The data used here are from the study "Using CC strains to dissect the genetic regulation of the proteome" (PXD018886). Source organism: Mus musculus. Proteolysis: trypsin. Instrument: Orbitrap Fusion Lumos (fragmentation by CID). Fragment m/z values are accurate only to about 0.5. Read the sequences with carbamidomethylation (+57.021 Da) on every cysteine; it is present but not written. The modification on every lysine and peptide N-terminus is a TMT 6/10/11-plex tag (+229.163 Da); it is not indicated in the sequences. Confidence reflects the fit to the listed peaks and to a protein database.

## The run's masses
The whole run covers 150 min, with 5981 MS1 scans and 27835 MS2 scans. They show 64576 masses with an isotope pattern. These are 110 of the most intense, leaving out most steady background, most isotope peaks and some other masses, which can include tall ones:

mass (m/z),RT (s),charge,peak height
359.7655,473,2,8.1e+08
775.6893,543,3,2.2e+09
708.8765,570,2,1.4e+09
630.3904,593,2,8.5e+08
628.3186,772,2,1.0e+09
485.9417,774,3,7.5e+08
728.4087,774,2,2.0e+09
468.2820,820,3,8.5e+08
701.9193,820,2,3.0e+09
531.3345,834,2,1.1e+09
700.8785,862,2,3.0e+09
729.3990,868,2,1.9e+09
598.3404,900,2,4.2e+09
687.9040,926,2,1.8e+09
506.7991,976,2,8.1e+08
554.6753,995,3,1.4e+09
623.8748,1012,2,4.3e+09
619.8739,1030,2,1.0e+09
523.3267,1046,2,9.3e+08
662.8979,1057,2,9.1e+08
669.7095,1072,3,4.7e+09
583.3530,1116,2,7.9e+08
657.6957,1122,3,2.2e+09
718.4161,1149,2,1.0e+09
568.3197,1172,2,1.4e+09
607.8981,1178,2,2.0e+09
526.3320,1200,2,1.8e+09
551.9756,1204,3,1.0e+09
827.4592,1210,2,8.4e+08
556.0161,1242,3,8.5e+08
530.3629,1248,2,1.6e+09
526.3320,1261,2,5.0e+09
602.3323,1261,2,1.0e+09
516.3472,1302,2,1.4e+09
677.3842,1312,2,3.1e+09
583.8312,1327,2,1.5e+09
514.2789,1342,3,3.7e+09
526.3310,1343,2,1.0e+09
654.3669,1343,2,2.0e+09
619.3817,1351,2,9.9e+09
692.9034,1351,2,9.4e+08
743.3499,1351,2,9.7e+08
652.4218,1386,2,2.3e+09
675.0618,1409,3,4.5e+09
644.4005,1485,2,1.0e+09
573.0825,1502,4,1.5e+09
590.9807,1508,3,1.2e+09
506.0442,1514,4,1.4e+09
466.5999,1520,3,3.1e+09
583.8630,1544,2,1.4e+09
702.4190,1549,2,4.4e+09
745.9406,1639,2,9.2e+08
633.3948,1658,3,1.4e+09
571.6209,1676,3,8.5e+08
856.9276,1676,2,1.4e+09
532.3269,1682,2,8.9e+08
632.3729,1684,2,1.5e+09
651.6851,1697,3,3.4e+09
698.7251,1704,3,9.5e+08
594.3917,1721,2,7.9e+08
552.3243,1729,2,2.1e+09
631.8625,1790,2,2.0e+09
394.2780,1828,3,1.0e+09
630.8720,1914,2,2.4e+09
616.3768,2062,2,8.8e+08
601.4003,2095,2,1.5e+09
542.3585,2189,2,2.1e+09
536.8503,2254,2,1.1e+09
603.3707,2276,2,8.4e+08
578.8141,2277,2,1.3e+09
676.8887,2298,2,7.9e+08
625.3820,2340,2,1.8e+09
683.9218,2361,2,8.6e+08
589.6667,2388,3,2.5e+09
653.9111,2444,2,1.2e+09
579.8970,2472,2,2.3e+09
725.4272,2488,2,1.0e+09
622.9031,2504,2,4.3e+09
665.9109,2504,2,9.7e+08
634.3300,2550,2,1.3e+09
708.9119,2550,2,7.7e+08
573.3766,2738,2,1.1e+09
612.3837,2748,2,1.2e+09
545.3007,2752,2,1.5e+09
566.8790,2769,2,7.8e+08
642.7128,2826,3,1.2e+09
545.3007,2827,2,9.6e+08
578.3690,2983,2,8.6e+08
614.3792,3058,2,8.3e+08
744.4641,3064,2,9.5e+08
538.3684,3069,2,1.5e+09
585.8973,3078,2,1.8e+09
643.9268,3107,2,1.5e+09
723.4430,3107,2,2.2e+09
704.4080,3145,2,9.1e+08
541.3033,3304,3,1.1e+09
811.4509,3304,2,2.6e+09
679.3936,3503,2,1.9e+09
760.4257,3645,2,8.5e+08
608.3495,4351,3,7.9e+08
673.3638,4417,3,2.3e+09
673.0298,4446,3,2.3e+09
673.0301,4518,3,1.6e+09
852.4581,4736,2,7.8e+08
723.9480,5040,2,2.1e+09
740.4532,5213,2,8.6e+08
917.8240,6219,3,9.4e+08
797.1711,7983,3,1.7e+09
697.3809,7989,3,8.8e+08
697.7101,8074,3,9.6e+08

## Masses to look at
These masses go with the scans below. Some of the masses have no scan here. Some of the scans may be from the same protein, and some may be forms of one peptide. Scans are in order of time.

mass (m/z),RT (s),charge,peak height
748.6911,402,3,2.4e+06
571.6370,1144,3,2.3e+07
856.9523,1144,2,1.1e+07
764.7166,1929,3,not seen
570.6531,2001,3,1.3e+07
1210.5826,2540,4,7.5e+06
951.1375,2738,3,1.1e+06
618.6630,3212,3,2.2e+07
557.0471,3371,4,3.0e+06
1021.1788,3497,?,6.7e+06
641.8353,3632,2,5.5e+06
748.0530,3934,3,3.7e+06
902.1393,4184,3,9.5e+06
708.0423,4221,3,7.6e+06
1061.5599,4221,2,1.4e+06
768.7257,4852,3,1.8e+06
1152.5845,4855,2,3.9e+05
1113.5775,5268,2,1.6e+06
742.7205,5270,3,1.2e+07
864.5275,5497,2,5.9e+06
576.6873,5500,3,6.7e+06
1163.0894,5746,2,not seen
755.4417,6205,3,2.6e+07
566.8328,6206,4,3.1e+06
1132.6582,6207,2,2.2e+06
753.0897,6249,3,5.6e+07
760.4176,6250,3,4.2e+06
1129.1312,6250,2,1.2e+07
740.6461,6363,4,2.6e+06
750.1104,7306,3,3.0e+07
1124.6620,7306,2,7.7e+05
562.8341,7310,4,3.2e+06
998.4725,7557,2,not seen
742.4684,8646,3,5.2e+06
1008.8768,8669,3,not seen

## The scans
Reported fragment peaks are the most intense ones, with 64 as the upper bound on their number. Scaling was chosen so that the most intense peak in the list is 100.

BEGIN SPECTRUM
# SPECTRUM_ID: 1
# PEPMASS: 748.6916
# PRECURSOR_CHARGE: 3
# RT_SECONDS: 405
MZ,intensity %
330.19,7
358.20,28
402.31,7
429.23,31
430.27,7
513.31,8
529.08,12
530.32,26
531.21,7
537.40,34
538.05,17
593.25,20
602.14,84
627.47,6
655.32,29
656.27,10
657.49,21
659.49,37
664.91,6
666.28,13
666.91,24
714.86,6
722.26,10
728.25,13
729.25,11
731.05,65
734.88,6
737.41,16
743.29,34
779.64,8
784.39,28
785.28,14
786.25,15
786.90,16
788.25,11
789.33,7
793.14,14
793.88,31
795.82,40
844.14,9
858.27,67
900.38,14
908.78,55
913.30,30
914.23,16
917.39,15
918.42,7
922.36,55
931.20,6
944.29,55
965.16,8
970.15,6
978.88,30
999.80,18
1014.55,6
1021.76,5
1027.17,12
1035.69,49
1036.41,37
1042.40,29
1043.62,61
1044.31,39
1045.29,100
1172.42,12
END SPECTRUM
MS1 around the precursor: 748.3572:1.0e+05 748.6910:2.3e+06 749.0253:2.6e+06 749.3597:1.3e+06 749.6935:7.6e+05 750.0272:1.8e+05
Possible peptides:
1. QAPEEEEEREEEQLNR (confidence 99%)
Labelled peaks:
358.20,b1
402.31,y3
429.23,b2
430.27,b2 iso1
530.32,y4
531.21,y4 iso1
537.40,y8^2
602.14,y9^2
655.32,b4
656.27,b4 iso1
657.49,y10-H2O^2
659.49,y5
666.28,y10^2
731.05,y11^2
784.39,b5
785.28,b5 iso1
788.25,y6
789.33,y6 iso1
795.82,y12^2
858.27,b12^2
900.38,y7-NH3
908.78,y14^2
917.39,y7
918.42,y7 iso1
922.36,b13^2
944.29,y15^2
978.88,b14^2
1014.55,a7
1035.69,b15^2
1042.40,b7

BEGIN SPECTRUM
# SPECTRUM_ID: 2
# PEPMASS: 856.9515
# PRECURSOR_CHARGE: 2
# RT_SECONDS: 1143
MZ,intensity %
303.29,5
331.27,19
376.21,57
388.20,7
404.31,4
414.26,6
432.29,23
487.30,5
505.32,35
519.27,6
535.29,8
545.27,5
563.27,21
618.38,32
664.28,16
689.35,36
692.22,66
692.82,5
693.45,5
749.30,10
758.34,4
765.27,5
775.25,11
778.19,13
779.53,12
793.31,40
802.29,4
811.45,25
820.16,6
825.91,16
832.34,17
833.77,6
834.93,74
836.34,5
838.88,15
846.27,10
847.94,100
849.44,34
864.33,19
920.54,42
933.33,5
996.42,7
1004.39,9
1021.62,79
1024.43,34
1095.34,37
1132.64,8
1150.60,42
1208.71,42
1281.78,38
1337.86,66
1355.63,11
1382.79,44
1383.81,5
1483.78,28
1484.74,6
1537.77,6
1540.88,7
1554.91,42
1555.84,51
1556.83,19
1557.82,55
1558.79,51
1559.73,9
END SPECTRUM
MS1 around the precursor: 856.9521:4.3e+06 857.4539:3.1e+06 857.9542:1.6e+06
Possible peptides:
1. TTMETACALEK (confidence 99%)
Labelled peaks:
303.29,a1
331.27,b1
376.21,y1
404.31,a2
414.26,b2-H2O
432.29,b2
487.30,y2-H2O
505.32,y2
535.29,a3
545.27,b3-H2O
563.27,b3
618.38,y3
664.28,a4
689.35,y4
692.22,b4
765.27,a5
775.25,b5-H2O
793.31,b5
832.34,y5-NH3
836.34,a6
846.27,b6-H2O
847.94,p-H2O^2
849.44,y5
864.33,b6
920.54,y6
996.42,a7
1004.39,y7-NH3
1021.62,y7
1024.43,b7
1095.34,b8
1132.64,y8-H2O
1150.60,y8
1208.71,b9
1281.78,y9
1337.86,b10
1382.79,y10
1383.81,y10 iso1

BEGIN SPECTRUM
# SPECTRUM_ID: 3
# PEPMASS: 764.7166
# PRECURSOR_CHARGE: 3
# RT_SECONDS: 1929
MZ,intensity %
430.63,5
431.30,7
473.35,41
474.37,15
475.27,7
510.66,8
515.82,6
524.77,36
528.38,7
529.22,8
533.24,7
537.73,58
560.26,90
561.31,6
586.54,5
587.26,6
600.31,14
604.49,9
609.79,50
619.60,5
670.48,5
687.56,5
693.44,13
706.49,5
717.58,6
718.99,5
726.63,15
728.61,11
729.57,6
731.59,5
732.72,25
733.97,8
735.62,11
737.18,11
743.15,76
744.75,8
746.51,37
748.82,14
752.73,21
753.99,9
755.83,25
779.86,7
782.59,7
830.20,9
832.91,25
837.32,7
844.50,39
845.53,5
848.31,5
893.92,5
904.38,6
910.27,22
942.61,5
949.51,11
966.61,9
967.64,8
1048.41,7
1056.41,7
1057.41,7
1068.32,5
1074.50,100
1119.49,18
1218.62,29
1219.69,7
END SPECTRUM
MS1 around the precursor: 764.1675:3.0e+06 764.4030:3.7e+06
Possible peptides:
1. LSGISM(ox)DVAVPENTGQDSAR (confidence 99%)
Labelled peaks:
524.77,b8^2
537.73,y10^2
560.26,b9^2
587.26,y11^2
600.31,b4
609.79,b10^2
687.56,b5
779.86,b13^2
830.20,b14^2 or y8-H2O
848.31,y8
949.51,b7
966.61,y19-H2O^2
1048.41,b8
1074.50,y10
1119.49,b9
1218.62,b10
1219.69,b10 iso1

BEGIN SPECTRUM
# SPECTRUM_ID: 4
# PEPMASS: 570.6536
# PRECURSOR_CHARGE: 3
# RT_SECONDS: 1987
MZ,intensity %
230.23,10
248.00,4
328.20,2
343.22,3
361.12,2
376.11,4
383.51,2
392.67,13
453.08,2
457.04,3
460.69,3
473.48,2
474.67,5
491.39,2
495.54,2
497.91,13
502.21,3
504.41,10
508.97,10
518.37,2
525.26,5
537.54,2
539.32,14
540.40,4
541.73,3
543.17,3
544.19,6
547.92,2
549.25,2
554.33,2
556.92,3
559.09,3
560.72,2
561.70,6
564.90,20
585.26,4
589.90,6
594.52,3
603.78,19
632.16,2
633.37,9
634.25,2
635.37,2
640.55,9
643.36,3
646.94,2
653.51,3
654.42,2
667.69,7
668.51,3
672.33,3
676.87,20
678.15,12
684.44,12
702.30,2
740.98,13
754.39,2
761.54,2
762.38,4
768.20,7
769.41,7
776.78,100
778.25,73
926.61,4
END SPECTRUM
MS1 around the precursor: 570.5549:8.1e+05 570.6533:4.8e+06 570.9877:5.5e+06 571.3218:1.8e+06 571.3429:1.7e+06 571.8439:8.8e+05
Possible peptides:
1. LNQVLEEEQK and a sodium ion in place of a proton (+21.982 Da), position not fixed by the fragments (confidence 40%)
Labelled peaks:
343.22,b1
504.41,y2
539.32,b7^2
564.90,p-H2O^3
585.26,b3
603.78,b8^2
633.37,y3
634.25,y3 iso1
684.44,b4 or y9^2
762.38,y4

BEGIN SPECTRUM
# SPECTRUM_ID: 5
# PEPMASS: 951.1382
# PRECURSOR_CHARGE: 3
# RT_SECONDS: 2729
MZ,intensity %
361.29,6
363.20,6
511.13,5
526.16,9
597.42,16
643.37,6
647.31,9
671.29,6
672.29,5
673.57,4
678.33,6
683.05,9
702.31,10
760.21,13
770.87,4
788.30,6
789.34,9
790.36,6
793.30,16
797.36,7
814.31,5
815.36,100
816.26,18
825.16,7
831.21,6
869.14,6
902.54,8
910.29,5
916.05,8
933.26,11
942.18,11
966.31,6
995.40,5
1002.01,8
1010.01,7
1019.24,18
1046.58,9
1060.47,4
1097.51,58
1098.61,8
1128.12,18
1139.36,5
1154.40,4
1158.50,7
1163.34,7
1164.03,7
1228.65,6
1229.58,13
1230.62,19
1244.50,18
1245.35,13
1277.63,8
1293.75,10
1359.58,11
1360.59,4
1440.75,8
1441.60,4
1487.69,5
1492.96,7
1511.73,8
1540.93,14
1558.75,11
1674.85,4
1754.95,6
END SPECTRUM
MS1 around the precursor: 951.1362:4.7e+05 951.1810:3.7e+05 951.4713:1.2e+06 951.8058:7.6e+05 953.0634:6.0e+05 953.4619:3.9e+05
Possible peptides:
1. NISGTLPGQPVAQDPSGTAAYAYQES (confidence 99%)
Labelled peaks:
363.20,y3
526.16,y4
597.42,y5
647.31,b11^2
683.05,b12^2
702.31,b5
760.21,y6
797.36,b6-H2O
814.31,y7-NH3
815.36,b6
816.26,b6 iso1
831.21,y7
902.54,y8
916.05,b17-H2O^2
1002.01,b19-H2O^2
1046.58,b20^2
1060.47,y10
1097.51,b9
1098.61,b9 iso1
1128.12,b21^2
1244.50,y12
1293.75,b11
1359.58,y13
1360.59,y13 iso1
1487.69,y14
1492.96,b13
1558.75,y15

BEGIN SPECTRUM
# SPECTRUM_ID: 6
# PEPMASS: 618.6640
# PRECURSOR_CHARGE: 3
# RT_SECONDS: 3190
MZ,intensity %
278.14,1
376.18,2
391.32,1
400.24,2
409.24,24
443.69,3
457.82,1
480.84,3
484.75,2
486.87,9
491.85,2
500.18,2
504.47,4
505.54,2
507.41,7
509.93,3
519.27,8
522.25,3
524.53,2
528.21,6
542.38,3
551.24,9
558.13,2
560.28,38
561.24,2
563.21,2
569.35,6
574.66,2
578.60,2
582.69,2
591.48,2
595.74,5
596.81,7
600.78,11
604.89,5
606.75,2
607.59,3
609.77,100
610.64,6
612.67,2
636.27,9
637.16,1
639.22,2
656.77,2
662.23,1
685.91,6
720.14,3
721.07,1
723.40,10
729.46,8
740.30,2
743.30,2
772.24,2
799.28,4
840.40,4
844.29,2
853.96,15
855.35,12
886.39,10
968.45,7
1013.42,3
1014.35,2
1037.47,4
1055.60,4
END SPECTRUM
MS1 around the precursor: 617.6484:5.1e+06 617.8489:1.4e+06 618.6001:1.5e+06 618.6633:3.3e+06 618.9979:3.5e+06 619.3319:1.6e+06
Possible peptides:
1. YVFTDISYNIPHR (confidence 99%)
Labelled peaks:
400.24,y6^2
409.24,y3
443.69,y7^2
484.75,b6^2
500.18,y8^2
519.27,b7-H2O^2
522.25,y4
528.21,b7^2
600.78,b8-H2O^2
609.77,b8^2
636.27,y5
637.16,y5 iso1
639.22,b3
723.40,b10^2
799.28,y6
840.40,b12^2
855.35,b5
886.39,y7
968.45,b6
1037.47,b7-H2O
1055.60,b7

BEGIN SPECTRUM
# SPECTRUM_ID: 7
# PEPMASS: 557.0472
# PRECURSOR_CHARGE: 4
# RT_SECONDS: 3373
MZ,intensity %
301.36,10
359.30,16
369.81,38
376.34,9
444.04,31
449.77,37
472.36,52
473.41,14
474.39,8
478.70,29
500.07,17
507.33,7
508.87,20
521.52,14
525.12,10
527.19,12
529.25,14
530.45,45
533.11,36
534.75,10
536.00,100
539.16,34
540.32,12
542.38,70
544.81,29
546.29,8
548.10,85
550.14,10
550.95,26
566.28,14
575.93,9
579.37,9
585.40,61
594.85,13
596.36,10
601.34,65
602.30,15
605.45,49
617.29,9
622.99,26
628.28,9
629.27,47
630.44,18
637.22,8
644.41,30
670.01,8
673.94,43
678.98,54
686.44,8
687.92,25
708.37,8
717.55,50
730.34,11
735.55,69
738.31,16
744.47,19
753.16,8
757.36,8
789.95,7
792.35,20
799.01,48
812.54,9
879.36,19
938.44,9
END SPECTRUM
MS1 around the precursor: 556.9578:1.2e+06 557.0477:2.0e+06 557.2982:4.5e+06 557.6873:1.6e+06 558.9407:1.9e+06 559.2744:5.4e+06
Possible peptides:
1. NWVYSHDGVSLHELLAR (confidence 99%)
Labelled peaks:
301.36,y5^2
359.30,y3
369.81,y6^2
449.77,y12^3
472.36,y4
473.41,y4 iso1
508.87,b6^2
530.45,b2
533.11,y14^3
542.38,b12^3
548.10,y10^2
566.28,b7^2 or y15^3
585.40,b13^3
594.85,b8^2
601.34,y5
602.30,y5 iso1
605.45,y11^2
628.28,y16^3
629.27,b3
630.44,b3 iso1
644.41,b9^2
673.94,y12^2
687.92,b10^2
708.37,y13-H2O^2
717.55,y13^2
738.31,y6
744.47,b11^2
789.95,y14-H2O^2
792.35,b4
799.01,y14^2
879.36,b5
938.44,y8

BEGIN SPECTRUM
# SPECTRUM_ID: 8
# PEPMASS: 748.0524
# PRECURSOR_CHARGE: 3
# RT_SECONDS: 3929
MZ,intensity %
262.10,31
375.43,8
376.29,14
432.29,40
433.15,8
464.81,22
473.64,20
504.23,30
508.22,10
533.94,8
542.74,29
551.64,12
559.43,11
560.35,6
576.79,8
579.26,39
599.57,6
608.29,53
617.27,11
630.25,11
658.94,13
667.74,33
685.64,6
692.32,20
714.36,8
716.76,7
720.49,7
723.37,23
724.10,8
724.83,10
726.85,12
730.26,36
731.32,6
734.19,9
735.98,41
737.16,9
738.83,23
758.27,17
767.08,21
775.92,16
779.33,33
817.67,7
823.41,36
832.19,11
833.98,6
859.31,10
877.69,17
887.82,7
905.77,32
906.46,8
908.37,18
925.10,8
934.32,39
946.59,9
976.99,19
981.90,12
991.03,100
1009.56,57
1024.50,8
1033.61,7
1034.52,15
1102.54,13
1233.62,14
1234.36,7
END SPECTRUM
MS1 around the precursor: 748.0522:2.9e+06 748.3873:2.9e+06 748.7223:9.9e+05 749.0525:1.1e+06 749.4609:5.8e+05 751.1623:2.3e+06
Possible peptides:
1. ESLAQTSSSITESLM(ox)GISR (confidence 99%)
Labelled peaks:
262.10,y2
432.29,y4
433.15,y4 iso1
579.26,y5
608.29,b10-H2O^2
617.27,b10^2
630.25,b4
658.94,b11-H2O^2
667.74,b11^2
692.32,y6
723.37,b12-H2O^2
758.27,b5
767.08,b13-H2O^2
775.92,b13^2
779.33,y7
823.41,b14-H2O^2
859.31,b6
905.77,b15^2
908.37,y8
934.32,b16^2
946.59,b7
981.90,b17-H2O^2
991.03,b17^2
1009.56,y9
1033.61,b8
1034.52,b18^2
1102.54,b9-H2O
1233.62,b10

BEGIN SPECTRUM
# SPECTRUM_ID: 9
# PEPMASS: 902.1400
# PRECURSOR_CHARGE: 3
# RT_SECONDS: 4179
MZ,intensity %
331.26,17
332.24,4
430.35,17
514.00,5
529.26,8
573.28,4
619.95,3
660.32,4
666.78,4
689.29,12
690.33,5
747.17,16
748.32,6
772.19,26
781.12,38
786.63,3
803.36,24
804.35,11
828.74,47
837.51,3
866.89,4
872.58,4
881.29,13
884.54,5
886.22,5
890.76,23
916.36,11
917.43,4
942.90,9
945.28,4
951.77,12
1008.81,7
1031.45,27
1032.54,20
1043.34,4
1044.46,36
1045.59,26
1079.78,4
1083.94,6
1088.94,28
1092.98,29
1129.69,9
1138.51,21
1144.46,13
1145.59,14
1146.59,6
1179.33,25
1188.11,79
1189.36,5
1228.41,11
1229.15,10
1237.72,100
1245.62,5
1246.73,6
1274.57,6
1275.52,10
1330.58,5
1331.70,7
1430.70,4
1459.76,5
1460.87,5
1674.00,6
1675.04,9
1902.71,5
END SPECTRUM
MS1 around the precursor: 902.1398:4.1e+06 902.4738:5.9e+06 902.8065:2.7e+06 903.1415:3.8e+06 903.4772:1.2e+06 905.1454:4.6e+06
Possible peptides:
1. IETSSPTVTEGQTLDLNCVVVGR (confidence 99%)
Labelled peaks:
331.26,y3
430.35,y4
529.26,y5
573.28,b3
660.32,b4
689.29,y6
690.33,y6 iso1
747.17,b5
748.32,b5 iso1
781.12,b13^2
803.36,y7
804.35,y7 iso1
828.74,b14-H2O^2
837.51,b14^2
916.36,y8
917.43,y8 iso1
942.90,b16-H2O^2 or b16-NH3^2
945.28,b7
951.77,b16^2
1031.45,y9
1032.54,y9 iso1
1044.46,b8
1045.59,b8 iso1
1088.94,b18^2
1138.51,b19^2
1144.46,y10
1145.59,b9
1146.59,b9 iso1
1245.62,y11
1274.57,b10
1331.70,b11
1430.70,y13
1459.76,b12
1460.87,b12 iso1
1674.00,b14

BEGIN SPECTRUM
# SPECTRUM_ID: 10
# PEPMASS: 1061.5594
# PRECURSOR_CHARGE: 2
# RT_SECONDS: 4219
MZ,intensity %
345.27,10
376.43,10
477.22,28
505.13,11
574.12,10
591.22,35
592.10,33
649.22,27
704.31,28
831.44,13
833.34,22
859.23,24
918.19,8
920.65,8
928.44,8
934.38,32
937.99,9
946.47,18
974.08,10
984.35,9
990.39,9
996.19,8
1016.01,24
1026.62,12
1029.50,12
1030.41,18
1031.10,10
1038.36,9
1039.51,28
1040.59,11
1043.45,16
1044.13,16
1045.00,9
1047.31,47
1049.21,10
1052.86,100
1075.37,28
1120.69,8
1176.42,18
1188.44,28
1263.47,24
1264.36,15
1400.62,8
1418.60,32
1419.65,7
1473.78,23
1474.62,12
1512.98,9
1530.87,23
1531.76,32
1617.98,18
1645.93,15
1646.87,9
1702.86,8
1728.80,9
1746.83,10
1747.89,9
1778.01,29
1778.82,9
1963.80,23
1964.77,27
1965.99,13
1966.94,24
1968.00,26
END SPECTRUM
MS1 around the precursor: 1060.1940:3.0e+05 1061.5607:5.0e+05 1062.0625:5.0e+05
Possible peptides:
1. DCSGPLSELTELNTK (confidence 99%)
Labelled peaks:
345.27,b1
477.22,y2
505.13,b2
574.12,b3-H2O or y3-NH3
591.22,y3
649.22,b4
704.31,y4
833.34,y5
859.23,b6
928.44,b7-H2O
934.38,y6
946.47,b7
1029.50,y7-H2O
1030.41,y7-NH3
1047.31,y7
1052.86,p-H2O^2
1075.37,b8
1176.42,y8
1188.44,b9
1263.47,y9
1264.36,y9 iso1
1400.62,b11-H2O
1418.60,b11
1419.65,b11 iso1
1473.78,y11
1474.62,y11 iso1
1530.87,y12
1531.76,b12
1617.98,y13
1728.80,b14-H2O
1746.83,b14
1747.89,b14 iso1
1778.01,y14
1778.82,y14 iso1

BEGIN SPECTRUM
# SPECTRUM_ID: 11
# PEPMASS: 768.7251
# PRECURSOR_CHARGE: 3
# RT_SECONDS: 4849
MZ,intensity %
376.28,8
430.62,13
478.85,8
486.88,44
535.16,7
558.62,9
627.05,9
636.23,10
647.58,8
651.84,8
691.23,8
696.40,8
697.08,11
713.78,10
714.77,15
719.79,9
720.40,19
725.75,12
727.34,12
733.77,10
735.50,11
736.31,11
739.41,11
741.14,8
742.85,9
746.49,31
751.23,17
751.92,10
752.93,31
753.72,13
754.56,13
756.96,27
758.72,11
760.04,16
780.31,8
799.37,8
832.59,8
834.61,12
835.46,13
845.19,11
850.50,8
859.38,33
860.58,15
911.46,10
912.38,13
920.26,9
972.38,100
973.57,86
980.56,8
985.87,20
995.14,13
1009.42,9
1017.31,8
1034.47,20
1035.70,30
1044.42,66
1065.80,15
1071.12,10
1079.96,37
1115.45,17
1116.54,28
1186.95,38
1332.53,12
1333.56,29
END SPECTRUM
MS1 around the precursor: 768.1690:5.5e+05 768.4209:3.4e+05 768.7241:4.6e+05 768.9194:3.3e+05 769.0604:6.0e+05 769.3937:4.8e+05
Possible peptides:
1. DSNTVLLPSNPSDVTSMVAQ (confidence 90%)
Labelled peaks:
486.88,b7^2
535.16,y5
636.23,y6
735.50,y7
746.49,b5
832.59,y8-H2O
850.50,y8
859.38,b6
972.38,b7
980.56,y19^2
1017.31,y10-NH3
1034.47,y10
1044.42,b18^2
1079.96,b19^2
1332.53,y13

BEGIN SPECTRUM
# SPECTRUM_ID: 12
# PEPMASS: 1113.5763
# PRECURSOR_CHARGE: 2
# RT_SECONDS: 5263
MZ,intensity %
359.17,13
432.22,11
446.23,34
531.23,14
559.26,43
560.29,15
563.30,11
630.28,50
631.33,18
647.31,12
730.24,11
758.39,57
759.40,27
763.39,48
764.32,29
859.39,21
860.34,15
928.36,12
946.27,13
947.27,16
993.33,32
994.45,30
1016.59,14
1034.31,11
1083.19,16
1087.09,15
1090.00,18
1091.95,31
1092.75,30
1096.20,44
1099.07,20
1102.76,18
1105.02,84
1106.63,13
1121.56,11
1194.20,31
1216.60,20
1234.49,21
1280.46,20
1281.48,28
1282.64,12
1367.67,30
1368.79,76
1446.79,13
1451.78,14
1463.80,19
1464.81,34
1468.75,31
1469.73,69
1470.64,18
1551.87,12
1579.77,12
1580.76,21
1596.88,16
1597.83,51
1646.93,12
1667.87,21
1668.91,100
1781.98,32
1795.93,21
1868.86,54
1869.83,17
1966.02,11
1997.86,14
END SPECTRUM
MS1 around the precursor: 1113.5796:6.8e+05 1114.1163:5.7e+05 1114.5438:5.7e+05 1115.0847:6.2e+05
Against scan 8, the neutral mass is about 16.00 Da lighter. Shared peaks include scan 8's b4, b5, b6 and y4. Moved by the same mass: that scan's y5 to 563.30, y7 to 763.39, y9 to 993.33.
Possible peptides:
1. ESLAQTSSSITESLMGISR (confidence 99%)
Labelled peaks:
359.17,b1
432.22,y4
446.23,b2
531.23,a3
559.26,b3
560.29,b3 iso1
563.30,y5
630.28,b4
631.33,b4 iso1
758.39,b5
759.40,b5 iso1
763.39,y7
764.32,y7 iso1
859.39,b6
860.34,b6 iso1
928.36,b7-H2O
993.33,y9
1016.59,b8-NH3
1105.02,p-H2O^2
1106.63,y10
1216.60,b10-NH3
1367.67,y13
1463.80,b12
1468.75,y14
1579.77,y15-NH3
1596.88,y15
1667.87,y16

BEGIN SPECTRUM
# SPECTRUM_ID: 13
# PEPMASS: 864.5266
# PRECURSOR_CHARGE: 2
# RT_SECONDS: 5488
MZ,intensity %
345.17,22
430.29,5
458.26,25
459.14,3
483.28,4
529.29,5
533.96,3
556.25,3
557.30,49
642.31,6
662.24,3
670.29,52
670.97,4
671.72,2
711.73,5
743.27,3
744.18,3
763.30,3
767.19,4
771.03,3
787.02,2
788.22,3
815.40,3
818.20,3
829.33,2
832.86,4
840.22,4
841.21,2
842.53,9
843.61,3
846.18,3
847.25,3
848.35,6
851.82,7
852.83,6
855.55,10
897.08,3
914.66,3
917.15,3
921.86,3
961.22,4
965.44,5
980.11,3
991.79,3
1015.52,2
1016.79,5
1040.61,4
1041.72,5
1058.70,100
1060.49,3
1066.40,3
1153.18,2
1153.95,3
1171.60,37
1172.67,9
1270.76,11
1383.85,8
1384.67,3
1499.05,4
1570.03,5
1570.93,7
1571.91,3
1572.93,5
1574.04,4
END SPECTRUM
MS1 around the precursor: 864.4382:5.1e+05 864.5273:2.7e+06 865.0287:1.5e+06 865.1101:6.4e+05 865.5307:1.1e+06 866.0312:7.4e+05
Possible peptides:
1. DLVLPVVTSSTIVR (confidence 99%)
Labelled peaks:
345.17,b1
430.29,a2
458.26,b2
459.14,b2 iso1
529.29,a3
557.30,b3
662.24,y6
670.29,b4
855.55,p-H2O^2
1040.61,y10-H2O
1058.70,y10
1171.60,y11
1172.67,y11 iso1
1270.76,y12
1383.85,y13
1384.67,y13 iso1

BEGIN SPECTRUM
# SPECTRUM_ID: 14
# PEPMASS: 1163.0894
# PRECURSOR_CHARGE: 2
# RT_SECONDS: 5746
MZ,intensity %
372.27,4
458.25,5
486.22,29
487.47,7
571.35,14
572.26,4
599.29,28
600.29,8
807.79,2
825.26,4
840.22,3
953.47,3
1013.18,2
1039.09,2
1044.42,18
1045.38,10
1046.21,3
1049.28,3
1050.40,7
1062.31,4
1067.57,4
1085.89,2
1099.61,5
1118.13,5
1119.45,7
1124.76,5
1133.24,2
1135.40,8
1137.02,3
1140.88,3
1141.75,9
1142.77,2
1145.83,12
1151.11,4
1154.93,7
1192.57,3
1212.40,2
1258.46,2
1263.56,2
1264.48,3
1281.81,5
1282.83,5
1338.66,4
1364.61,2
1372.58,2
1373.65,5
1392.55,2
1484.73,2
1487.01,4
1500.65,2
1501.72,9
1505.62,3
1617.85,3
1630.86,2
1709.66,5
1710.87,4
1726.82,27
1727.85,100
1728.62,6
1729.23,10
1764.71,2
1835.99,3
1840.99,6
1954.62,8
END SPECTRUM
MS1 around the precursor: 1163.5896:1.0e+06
Possible peptides:
1. AANIPEQNTIGFMFACVGR (confidence 99%)
Labelled peaks:
372.27,b2
458.25,a3
486.22,b3
571.35,a4
599.29,b4
600.29,b4 iso1
825.26,b6
840.22,y7
953.47,b7
1013.18,y18^2
1044.42,y9
1045.38,y9 iso1
1050.40,b8-NH3
1067.57,b8
1258.46,y11
1263.56,b10-H2O
1264.48,b10-NH3
1281.81,b10
1282.83,b10 iso1
1338.66,b11
1372.58,y12
1500.65,y13
1709.66,y15-NH3
1726.82,y15

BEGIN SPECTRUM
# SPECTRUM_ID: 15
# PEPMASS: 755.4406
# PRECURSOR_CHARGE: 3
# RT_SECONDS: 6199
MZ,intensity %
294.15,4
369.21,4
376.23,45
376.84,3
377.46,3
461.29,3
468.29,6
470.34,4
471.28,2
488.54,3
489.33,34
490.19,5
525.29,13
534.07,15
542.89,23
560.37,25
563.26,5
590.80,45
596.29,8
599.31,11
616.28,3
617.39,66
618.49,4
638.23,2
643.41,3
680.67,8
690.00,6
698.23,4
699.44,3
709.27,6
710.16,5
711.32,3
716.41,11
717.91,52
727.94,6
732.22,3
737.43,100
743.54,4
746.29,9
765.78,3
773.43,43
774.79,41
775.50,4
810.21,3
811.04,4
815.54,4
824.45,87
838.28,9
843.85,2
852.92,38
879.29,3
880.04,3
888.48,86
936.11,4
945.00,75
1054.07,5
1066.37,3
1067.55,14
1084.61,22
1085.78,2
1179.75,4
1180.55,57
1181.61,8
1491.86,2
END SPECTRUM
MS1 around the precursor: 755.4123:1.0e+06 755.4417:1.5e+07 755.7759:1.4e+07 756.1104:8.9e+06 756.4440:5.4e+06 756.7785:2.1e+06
Possible peptides:
1. M(ox)SVFQTQLPTLGVGALK (confidence 99%)
Labelled peaks:
376.23,y1
489.33,y2
490.19,y2 iso1
534.07,y9-H2O^2 or b7^2
542.89,y9^2
560.37,y3
563.26,b3
590.80,b8^2
599.31,y10^2 or y4-H2O
617.39,y4
618.49,y4 iso1
680.67,b10-H2O^2
690.00,b10^2
716.41,y5
737.43,b11-H2O^2
746.29,b11^2
773.43,y6
774.79,b12^2
815.54,b13-H2O^2
824.45,b13^2
838.28,b5
852.92,b14^2
888.48,b15^2
945.00,b16^2 or y16^2
1067.55,b7
1084.61,y9
1085.78,y9 iso1
1179.75,y10-H2O
1180.55,b8
1181.61,b8 iso1
1491.86,b11

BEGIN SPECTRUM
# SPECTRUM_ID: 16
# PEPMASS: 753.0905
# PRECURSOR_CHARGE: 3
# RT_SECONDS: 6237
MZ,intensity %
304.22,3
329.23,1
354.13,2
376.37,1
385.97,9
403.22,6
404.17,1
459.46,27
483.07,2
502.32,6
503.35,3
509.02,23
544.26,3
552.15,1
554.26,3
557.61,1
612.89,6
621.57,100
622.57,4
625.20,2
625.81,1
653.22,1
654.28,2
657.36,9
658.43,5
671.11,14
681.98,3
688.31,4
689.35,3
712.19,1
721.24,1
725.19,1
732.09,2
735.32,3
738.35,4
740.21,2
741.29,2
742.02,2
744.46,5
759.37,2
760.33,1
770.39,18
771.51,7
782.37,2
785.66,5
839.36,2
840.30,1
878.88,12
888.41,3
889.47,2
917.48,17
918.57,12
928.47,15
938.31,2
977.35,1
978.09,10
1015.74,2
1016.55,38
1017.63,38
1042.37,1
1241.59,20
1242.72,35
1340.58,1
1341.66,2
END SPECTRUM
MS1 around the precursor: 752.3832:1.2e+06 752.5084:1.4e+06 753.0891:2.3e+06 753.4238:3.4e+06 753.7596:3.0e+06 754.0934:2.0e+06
Possible peptides:
1. NTVILFVPQQEAWVVER (confidence 99%)
Labelled peaks:
304.22,y2
385.97,b5^2
403.22,y3
404.17,y3 iso1
459.46,b6^2
502.32,y4
503.35,y4 iso1
509.02,y8^2 or b7^2
544.26,b3
621.57,b9^2 or y10^2
657.36,b4
658.43,b4 iso1
671.11,y11^2
688.31,y5
735.32,y12-H2O^2
744.46,y12^2
759.37,y6
760.33,y6 iso1
770.39,b5
771.51,b5 iso1
785.66,b12^2
878.88,b13^2
888.41,y7
889.47,y7 iso1
917.48,b6
918.57,b6 iso1
928.47,b14^2
1016.55,b7 or y8
1241.59,y10

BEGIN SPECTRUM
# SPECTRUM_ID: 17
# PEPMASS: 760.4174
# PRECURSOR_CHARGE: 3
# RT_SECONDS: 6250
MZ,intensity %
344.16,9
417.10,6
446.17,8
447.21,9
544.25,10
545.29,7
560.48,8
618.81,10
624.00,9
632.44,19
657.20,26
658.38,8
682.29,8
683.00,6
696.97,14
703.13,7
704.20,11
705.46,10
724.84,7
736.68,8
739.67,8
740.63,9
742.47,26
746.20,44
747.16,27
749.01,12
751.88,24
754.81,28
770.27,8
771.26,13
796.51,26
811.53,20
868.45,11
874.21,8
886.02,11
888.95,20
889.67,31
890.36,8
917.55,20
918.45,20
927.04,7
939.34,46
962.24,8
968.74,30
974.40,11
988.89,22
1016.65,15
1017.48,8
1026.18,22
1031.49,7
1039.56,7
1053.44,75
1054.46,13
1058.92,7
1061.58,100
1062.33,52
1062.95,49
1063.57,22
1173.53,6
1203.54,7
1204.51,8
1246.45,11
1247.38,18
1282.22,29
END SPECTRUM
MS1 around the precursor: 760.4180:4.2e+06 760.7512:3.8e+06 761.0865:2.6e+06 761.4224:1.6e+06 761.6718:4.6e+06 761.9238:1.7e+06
Possible peptides:
1. NTVILFVPQQEAWVVER with a sodium ion in place of a proton (+21.982 Da) (unlocalised) (confidence 40%)
Labelled peaks:
344.16,b1
544.25,b3
632.44,y10^2
682.29,y11^2
742.47,y6-NH3 or a5
751.88,b11-H2O^2
796.51,b12^2
868.45,y14^2
889.67,b13^2
917.55,b6
918.45,y15^2
939.34,b14^2
968.74,y16^2
988.89,b15^2
1016.65,b7
1017.48,b7 iso1
1053.44,b16^2

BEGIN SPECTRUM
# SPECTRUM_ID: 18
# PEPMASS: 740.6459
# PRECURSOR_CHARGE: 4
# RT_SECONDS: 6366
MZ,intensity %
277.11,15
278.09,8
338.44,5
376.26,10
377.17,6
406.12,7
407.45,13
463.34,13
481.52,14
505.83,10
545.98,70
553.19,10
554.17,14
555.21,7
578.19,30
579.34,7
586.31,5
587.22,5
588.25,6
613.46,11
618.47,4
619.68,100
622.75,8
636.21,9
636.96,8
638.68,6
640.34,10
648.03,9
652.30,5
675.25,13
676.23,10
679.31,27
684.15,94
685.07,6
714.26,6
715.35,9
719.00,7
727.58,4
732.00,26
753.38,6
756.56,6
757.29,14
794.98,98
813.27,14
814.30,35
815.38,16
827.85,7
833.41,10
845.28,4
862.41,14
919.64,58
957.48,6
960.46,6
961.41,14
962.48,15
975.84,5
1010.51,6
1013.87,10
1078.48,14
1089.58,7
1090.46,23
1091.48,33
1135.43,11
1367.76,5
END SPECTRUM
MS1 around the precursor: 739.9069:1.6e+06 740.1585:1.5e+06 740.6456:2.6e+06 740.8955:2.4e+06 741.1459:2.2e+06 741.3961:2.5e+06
Possible peptides:
1. TVNTEALMTVFHPQNLENLDSK (confidence 70%)
Labelled peaks:
376.26,y1
463.34,y2
578.19,y3
579.34,y3 iso1
719.00,b11^2
753.38,y11-H2O^2
756.56,b5-H2O
845.28,b6
1013.87,b16^2
1078.48,b17^2
1089.58,b8
1135.43,b18^2

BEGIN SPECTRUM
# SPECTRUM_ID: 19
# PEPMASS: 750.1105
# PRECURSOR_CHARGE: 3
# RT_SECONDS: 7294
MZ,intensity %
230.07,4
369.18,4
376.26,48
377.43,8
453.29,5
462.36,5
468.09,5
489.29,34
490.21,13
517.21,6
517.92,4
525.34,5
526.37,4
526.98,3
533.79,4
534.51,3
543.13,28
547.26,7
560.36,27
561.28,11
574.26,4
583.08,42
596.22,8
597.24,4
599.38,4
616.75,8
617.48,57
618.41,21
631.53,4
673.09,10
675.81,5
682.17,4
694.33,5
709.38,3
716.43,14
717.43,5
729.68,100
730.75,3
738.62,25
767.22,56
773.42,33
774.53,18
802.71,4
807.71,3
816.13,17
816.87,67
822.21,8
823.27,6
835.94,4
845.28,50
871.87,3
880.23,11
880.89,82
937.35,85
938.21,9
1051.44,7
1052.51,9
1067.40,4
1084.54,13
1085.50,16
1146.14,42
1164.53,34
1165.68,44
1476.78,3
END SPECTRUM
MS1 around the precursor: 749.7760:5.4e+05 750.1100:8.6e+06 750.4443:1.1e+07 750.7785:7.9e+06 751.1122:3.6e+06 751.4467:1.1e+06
Relative to scan 15, the neutral mass is about 15.99 Da lighter. Recurring here: that scan's y1, y2, y3, y4, y5, y6, y9 and y9^2. Moved by the same mass, divided by the ion's charge: scan 15's b3 to 547.26, b7 to 1051.44, b8 to 1164.53, b8^2 to 583.08, b11^2 to 738.62.
Possible peptides:
1. MSVFQTQLPTLGVGALK (confidence 99%)
Labelled peaks:
376.26,y1
377.43,y1 iso1
489.29,y2
490.21,y2 iso1
533.79,y9-H2O^2
543.13,y9^2
547.26,b3
560.36,y3
561.28,y3 iso1
583.08,b8^2
617.48,y4
618.41,y4 iso1
631.53,b9^2
673.09,b10-H2O^2
694.33,b4
716.43,y5
717.43,y5 iso1
729.68,b11-H2O^2
738.62,b11^2
767.22,b12^2
773.42,y6
774.53,y6 iso1
816.87,b13^2
835.94,b14-H2O^2
845.28,b14^2
880.89,b15^2
937.35,b16^2
1051.44,b7
1084.54,y9
1164.53,b8

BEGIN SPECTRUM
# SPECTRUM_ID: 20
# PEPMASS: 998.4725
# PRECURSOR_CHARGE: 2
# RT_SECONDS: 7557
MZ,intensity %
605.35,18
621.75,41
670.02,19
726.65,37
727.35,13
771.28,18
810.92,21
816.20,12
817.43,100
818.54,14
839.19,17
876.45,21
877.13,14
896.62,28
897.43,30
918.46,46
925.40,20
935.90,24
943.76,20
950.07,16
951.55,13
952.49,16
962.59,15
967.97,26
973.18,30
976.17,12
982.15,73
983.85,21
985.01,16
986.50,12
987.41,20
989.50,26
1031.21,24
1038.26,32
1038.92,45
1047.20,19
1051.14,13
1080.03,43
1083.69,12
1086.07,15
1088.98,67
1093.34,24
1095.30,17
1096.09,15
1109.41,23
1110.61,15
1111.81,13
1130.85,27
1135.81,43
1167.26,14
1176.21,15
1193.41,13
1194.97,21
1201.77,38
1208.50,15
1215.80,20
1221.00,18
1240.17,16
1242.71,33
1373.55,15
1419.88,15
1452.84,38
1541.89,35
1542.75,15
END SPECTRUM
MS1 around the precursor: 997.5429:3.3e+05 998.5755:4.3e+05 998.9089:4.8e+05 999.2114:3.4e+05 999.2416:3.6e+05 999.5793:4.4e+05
Possible peptides: no confident match

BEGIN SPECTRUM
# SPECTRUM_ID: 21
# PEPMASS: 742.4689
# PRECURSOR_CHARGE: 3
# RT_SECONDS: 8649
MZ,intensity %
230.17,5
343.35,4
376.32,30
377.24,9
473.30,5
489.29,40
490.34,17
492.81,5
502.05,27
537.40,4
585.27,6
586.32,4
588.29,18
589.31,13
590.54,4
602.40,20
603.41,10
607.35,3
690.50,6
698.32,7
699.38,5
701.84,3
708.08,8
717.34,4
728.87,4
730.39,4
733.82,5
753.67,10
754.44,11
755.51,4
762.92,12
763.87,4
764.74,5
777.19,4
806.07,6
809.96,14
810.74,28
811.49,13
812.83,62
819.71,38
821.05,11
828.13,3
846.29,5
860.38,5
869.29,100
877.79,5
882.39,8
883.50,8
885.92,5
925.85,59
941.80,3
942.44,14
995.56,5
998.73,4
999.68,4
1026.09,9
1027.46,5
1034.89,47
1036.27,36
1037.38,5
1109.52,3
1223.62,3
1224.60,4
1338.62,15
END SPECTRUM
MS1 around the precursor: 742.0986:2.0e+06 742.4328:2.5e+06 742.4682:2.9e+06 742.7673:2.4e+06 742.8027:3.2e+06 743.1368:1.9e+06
Possible peptides:
1. LLELLALLDREDILK (confidence 99%)
Labelled peaks:
343.35,b1
376.32,y1
377.24,y1 iso1
489.29,y2
490.34,y2 iso1
502.05,y6^2
602.40,y3
603.41,y3 iso1
690.50,b10^2
698.32,b4
708.08,y10^2
717.34,y4
764.74,y11^2
811.49,b5
812.83,b12^2
821.05,y12^2
846.29,y5
869.29,b13^2
882.39,b6
925.85,b14^2
942.44,y14^2
995.56,b7
1223.62,b9

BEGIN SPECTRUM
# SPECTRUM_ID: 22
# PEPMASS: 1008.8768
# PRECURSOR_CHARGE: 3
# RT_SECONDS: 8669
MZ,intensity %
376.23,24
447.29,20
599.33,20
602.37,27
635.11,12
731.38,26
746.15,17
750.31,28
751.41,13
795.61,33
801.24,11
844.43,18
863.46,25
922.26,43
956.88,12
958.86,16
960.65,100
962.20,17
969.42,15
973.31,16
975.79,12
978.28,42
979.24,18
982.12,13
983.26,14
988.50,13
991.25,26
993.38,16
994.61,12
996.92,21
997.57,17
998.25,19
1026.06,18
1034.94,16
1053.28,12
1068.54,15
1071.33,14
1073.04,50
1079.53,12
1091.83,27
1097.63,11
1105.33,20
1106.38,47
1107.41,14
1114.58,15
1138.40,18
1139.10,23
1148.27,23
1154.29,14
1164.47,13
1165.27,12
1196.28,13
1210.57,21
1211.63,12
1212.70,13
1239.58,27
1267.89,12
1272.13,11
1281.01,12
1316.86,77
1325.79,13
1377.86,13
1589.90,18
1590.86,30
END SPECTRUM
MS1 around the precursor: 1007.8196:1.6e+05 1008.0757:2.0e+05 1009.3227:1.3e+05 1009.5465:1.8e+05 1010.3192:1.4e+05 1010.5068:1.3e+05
Possible peptides:
1. GYGEEGGGGLTGLLVGTLDSVLDSTAK (confidence 90%)
Labelled peaks:
376.23,y1
447.29,y2
746.15,b14^2
750.31,y5
751.41,y5 iso1
795.61,b15^2
863.46,y6
922.26,b18-H2O^2
988.50,b19^2
993.38,b9
1106.38,b10
1107.41,b10 iso1
1138.40,b22^2
1164.47,y9
1239.58,b24^2
1589.90,b15

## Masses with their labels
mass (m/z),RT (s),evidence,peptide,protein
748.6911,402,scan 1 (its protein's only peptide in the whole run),QAPEEEEEREEEQLNR,Ftsj3 (rests on one peptide)
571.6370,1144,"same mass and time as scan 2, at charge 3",TTMETACALEK,Fbxo22
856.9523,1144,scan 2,TTMETACALEK,Fbxo22
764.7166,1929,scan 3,LSGISM(ox)DVAVPENTGQDSAR,Hspg2
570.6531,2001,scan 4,"LNQVLEEEQK, carrying a sodium ion in place of a proton (+21.982 Da) at an undetermined site (only a guess)","Coq9, if the peptide is right"
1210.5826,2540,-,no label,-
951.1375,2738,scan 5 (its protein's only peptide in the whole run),NISGTLPGQPVAQDPSGTAAYAYQES,Tmem63a (rests on one peptide)
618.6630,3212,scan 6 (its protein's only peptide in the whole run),YVFTDISYNIPHR,Mrps22 (rests on one peptide)
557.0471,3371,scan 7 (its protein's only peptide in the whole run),NWVYSHDGVSLHELLAR,Fxn (rests on one peptide)
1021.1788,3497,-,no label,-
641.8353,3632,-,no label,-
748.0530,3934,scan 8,ESLAQTSSSITESLM(ox)GISR,Bnip1
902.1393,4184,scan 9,IETSSPTVTEGQTLDLNCVVVGR,a variant or close relative of Hspg2
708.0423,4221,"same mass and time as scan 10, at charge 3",DCSGPLSELTELNTK,Bnip1
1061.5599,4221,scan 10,DCSGPLSELTELNTK,Bnip1
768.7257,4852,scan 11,DSNTVLLPSNPSDVTSMVAQ,Stoml2
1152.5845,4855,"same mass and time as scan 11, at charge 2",DSNTVLLPSNPSDVTSMVAQ,Stoml2
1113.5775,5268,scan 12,ESLAQTSSSITESLMGISR,Bnip1
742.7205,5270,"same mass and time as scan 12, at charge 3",ESLAQTSSSITESLMGISR,Bnip1
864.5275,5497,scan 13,DLVLPVVTSSTIVR,Sec24a
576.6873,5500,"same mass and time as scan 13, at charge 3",DLVLPVVTSSTIVR,Sec24a
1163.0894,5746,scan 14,AANIPEQNTIGFMFACVGR,Fbxo22
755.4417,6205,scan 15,M(ox)SVFQTQLPTLGVGALK,Sec24a
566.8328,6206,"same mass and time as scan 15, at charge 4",M(ox)SVFQTQLPTLGVGALK,Sec24a
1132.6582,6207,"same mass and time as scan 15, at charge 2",M(ox)SVFQTQLPTLGVGALK,Sec24a
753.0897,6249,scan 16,NTVILFVPQQEAWVVER,Stoml2
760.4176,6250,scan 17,"NTVILFVPQQEAWVVER, carrying a sodium ion in place of a proton (+21.982 Da) at an undetermined site (only a guess)","Stoml2, if the peptide is right"
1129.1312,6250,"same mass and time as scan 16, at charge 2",NTVILFVPQQEAWVVER,Stoml2
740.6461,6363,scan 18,TVNTEALMTVFHPQNLENLDSK (uncertain),"Tbc1d8b, if the peptide is right"
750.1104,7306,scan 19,MSVFQTQLPTLGVGALK,Sec24a
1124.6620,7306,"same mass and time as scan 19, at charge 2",MSVFQTQLPTLGVGALK,Sec24a
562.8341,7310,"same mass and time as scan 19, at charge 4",MSVFQTQLPTLGVGALK,Sec24a
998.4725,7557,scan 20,no label,-
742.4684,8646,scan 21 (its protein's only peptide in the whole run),LLELLALLDREDILK,Myd88 (rests on one peptide)
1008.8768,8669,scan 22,GYGEEGGGGLTGLLVGTLDSVLDSTAK,Tbc1d8b

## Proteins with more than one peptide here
- Scans 2 and 14: 2 peptides of F-box only protein 22 (Fbxo22, Q78JE5). These scans cover residues 126-136 and 310-328 of its 402 residues.
- Scans 3 and 9: 2 peptides of Basement membrane-specific heparan sulfate proteoglycan core protein (Hspg2, Q05793) or of its close relatives.
- Scans 8, 10 and 12: 2 peptides of Vesicle transport protein SEC20 (Bnip1, Q6QD59). These scans cover residues 32-46 and 129-147 of its 228 residues.
- Scans 11 and 16: 2 peptides of Stomatin-like protein 2, mitochondrial (Stoml2, Q99JB2). These scans cover residues 35-51 and 292-311 of its 353 residues. Scan 17 may belong here too.
- Scans 13, 15 and 19: 2 peptides of SEC24 homolog A, COPII coat complex component (Sec24a, A2AA71). These scans cover residues 413-426 and 630-646 of its 1089 residues.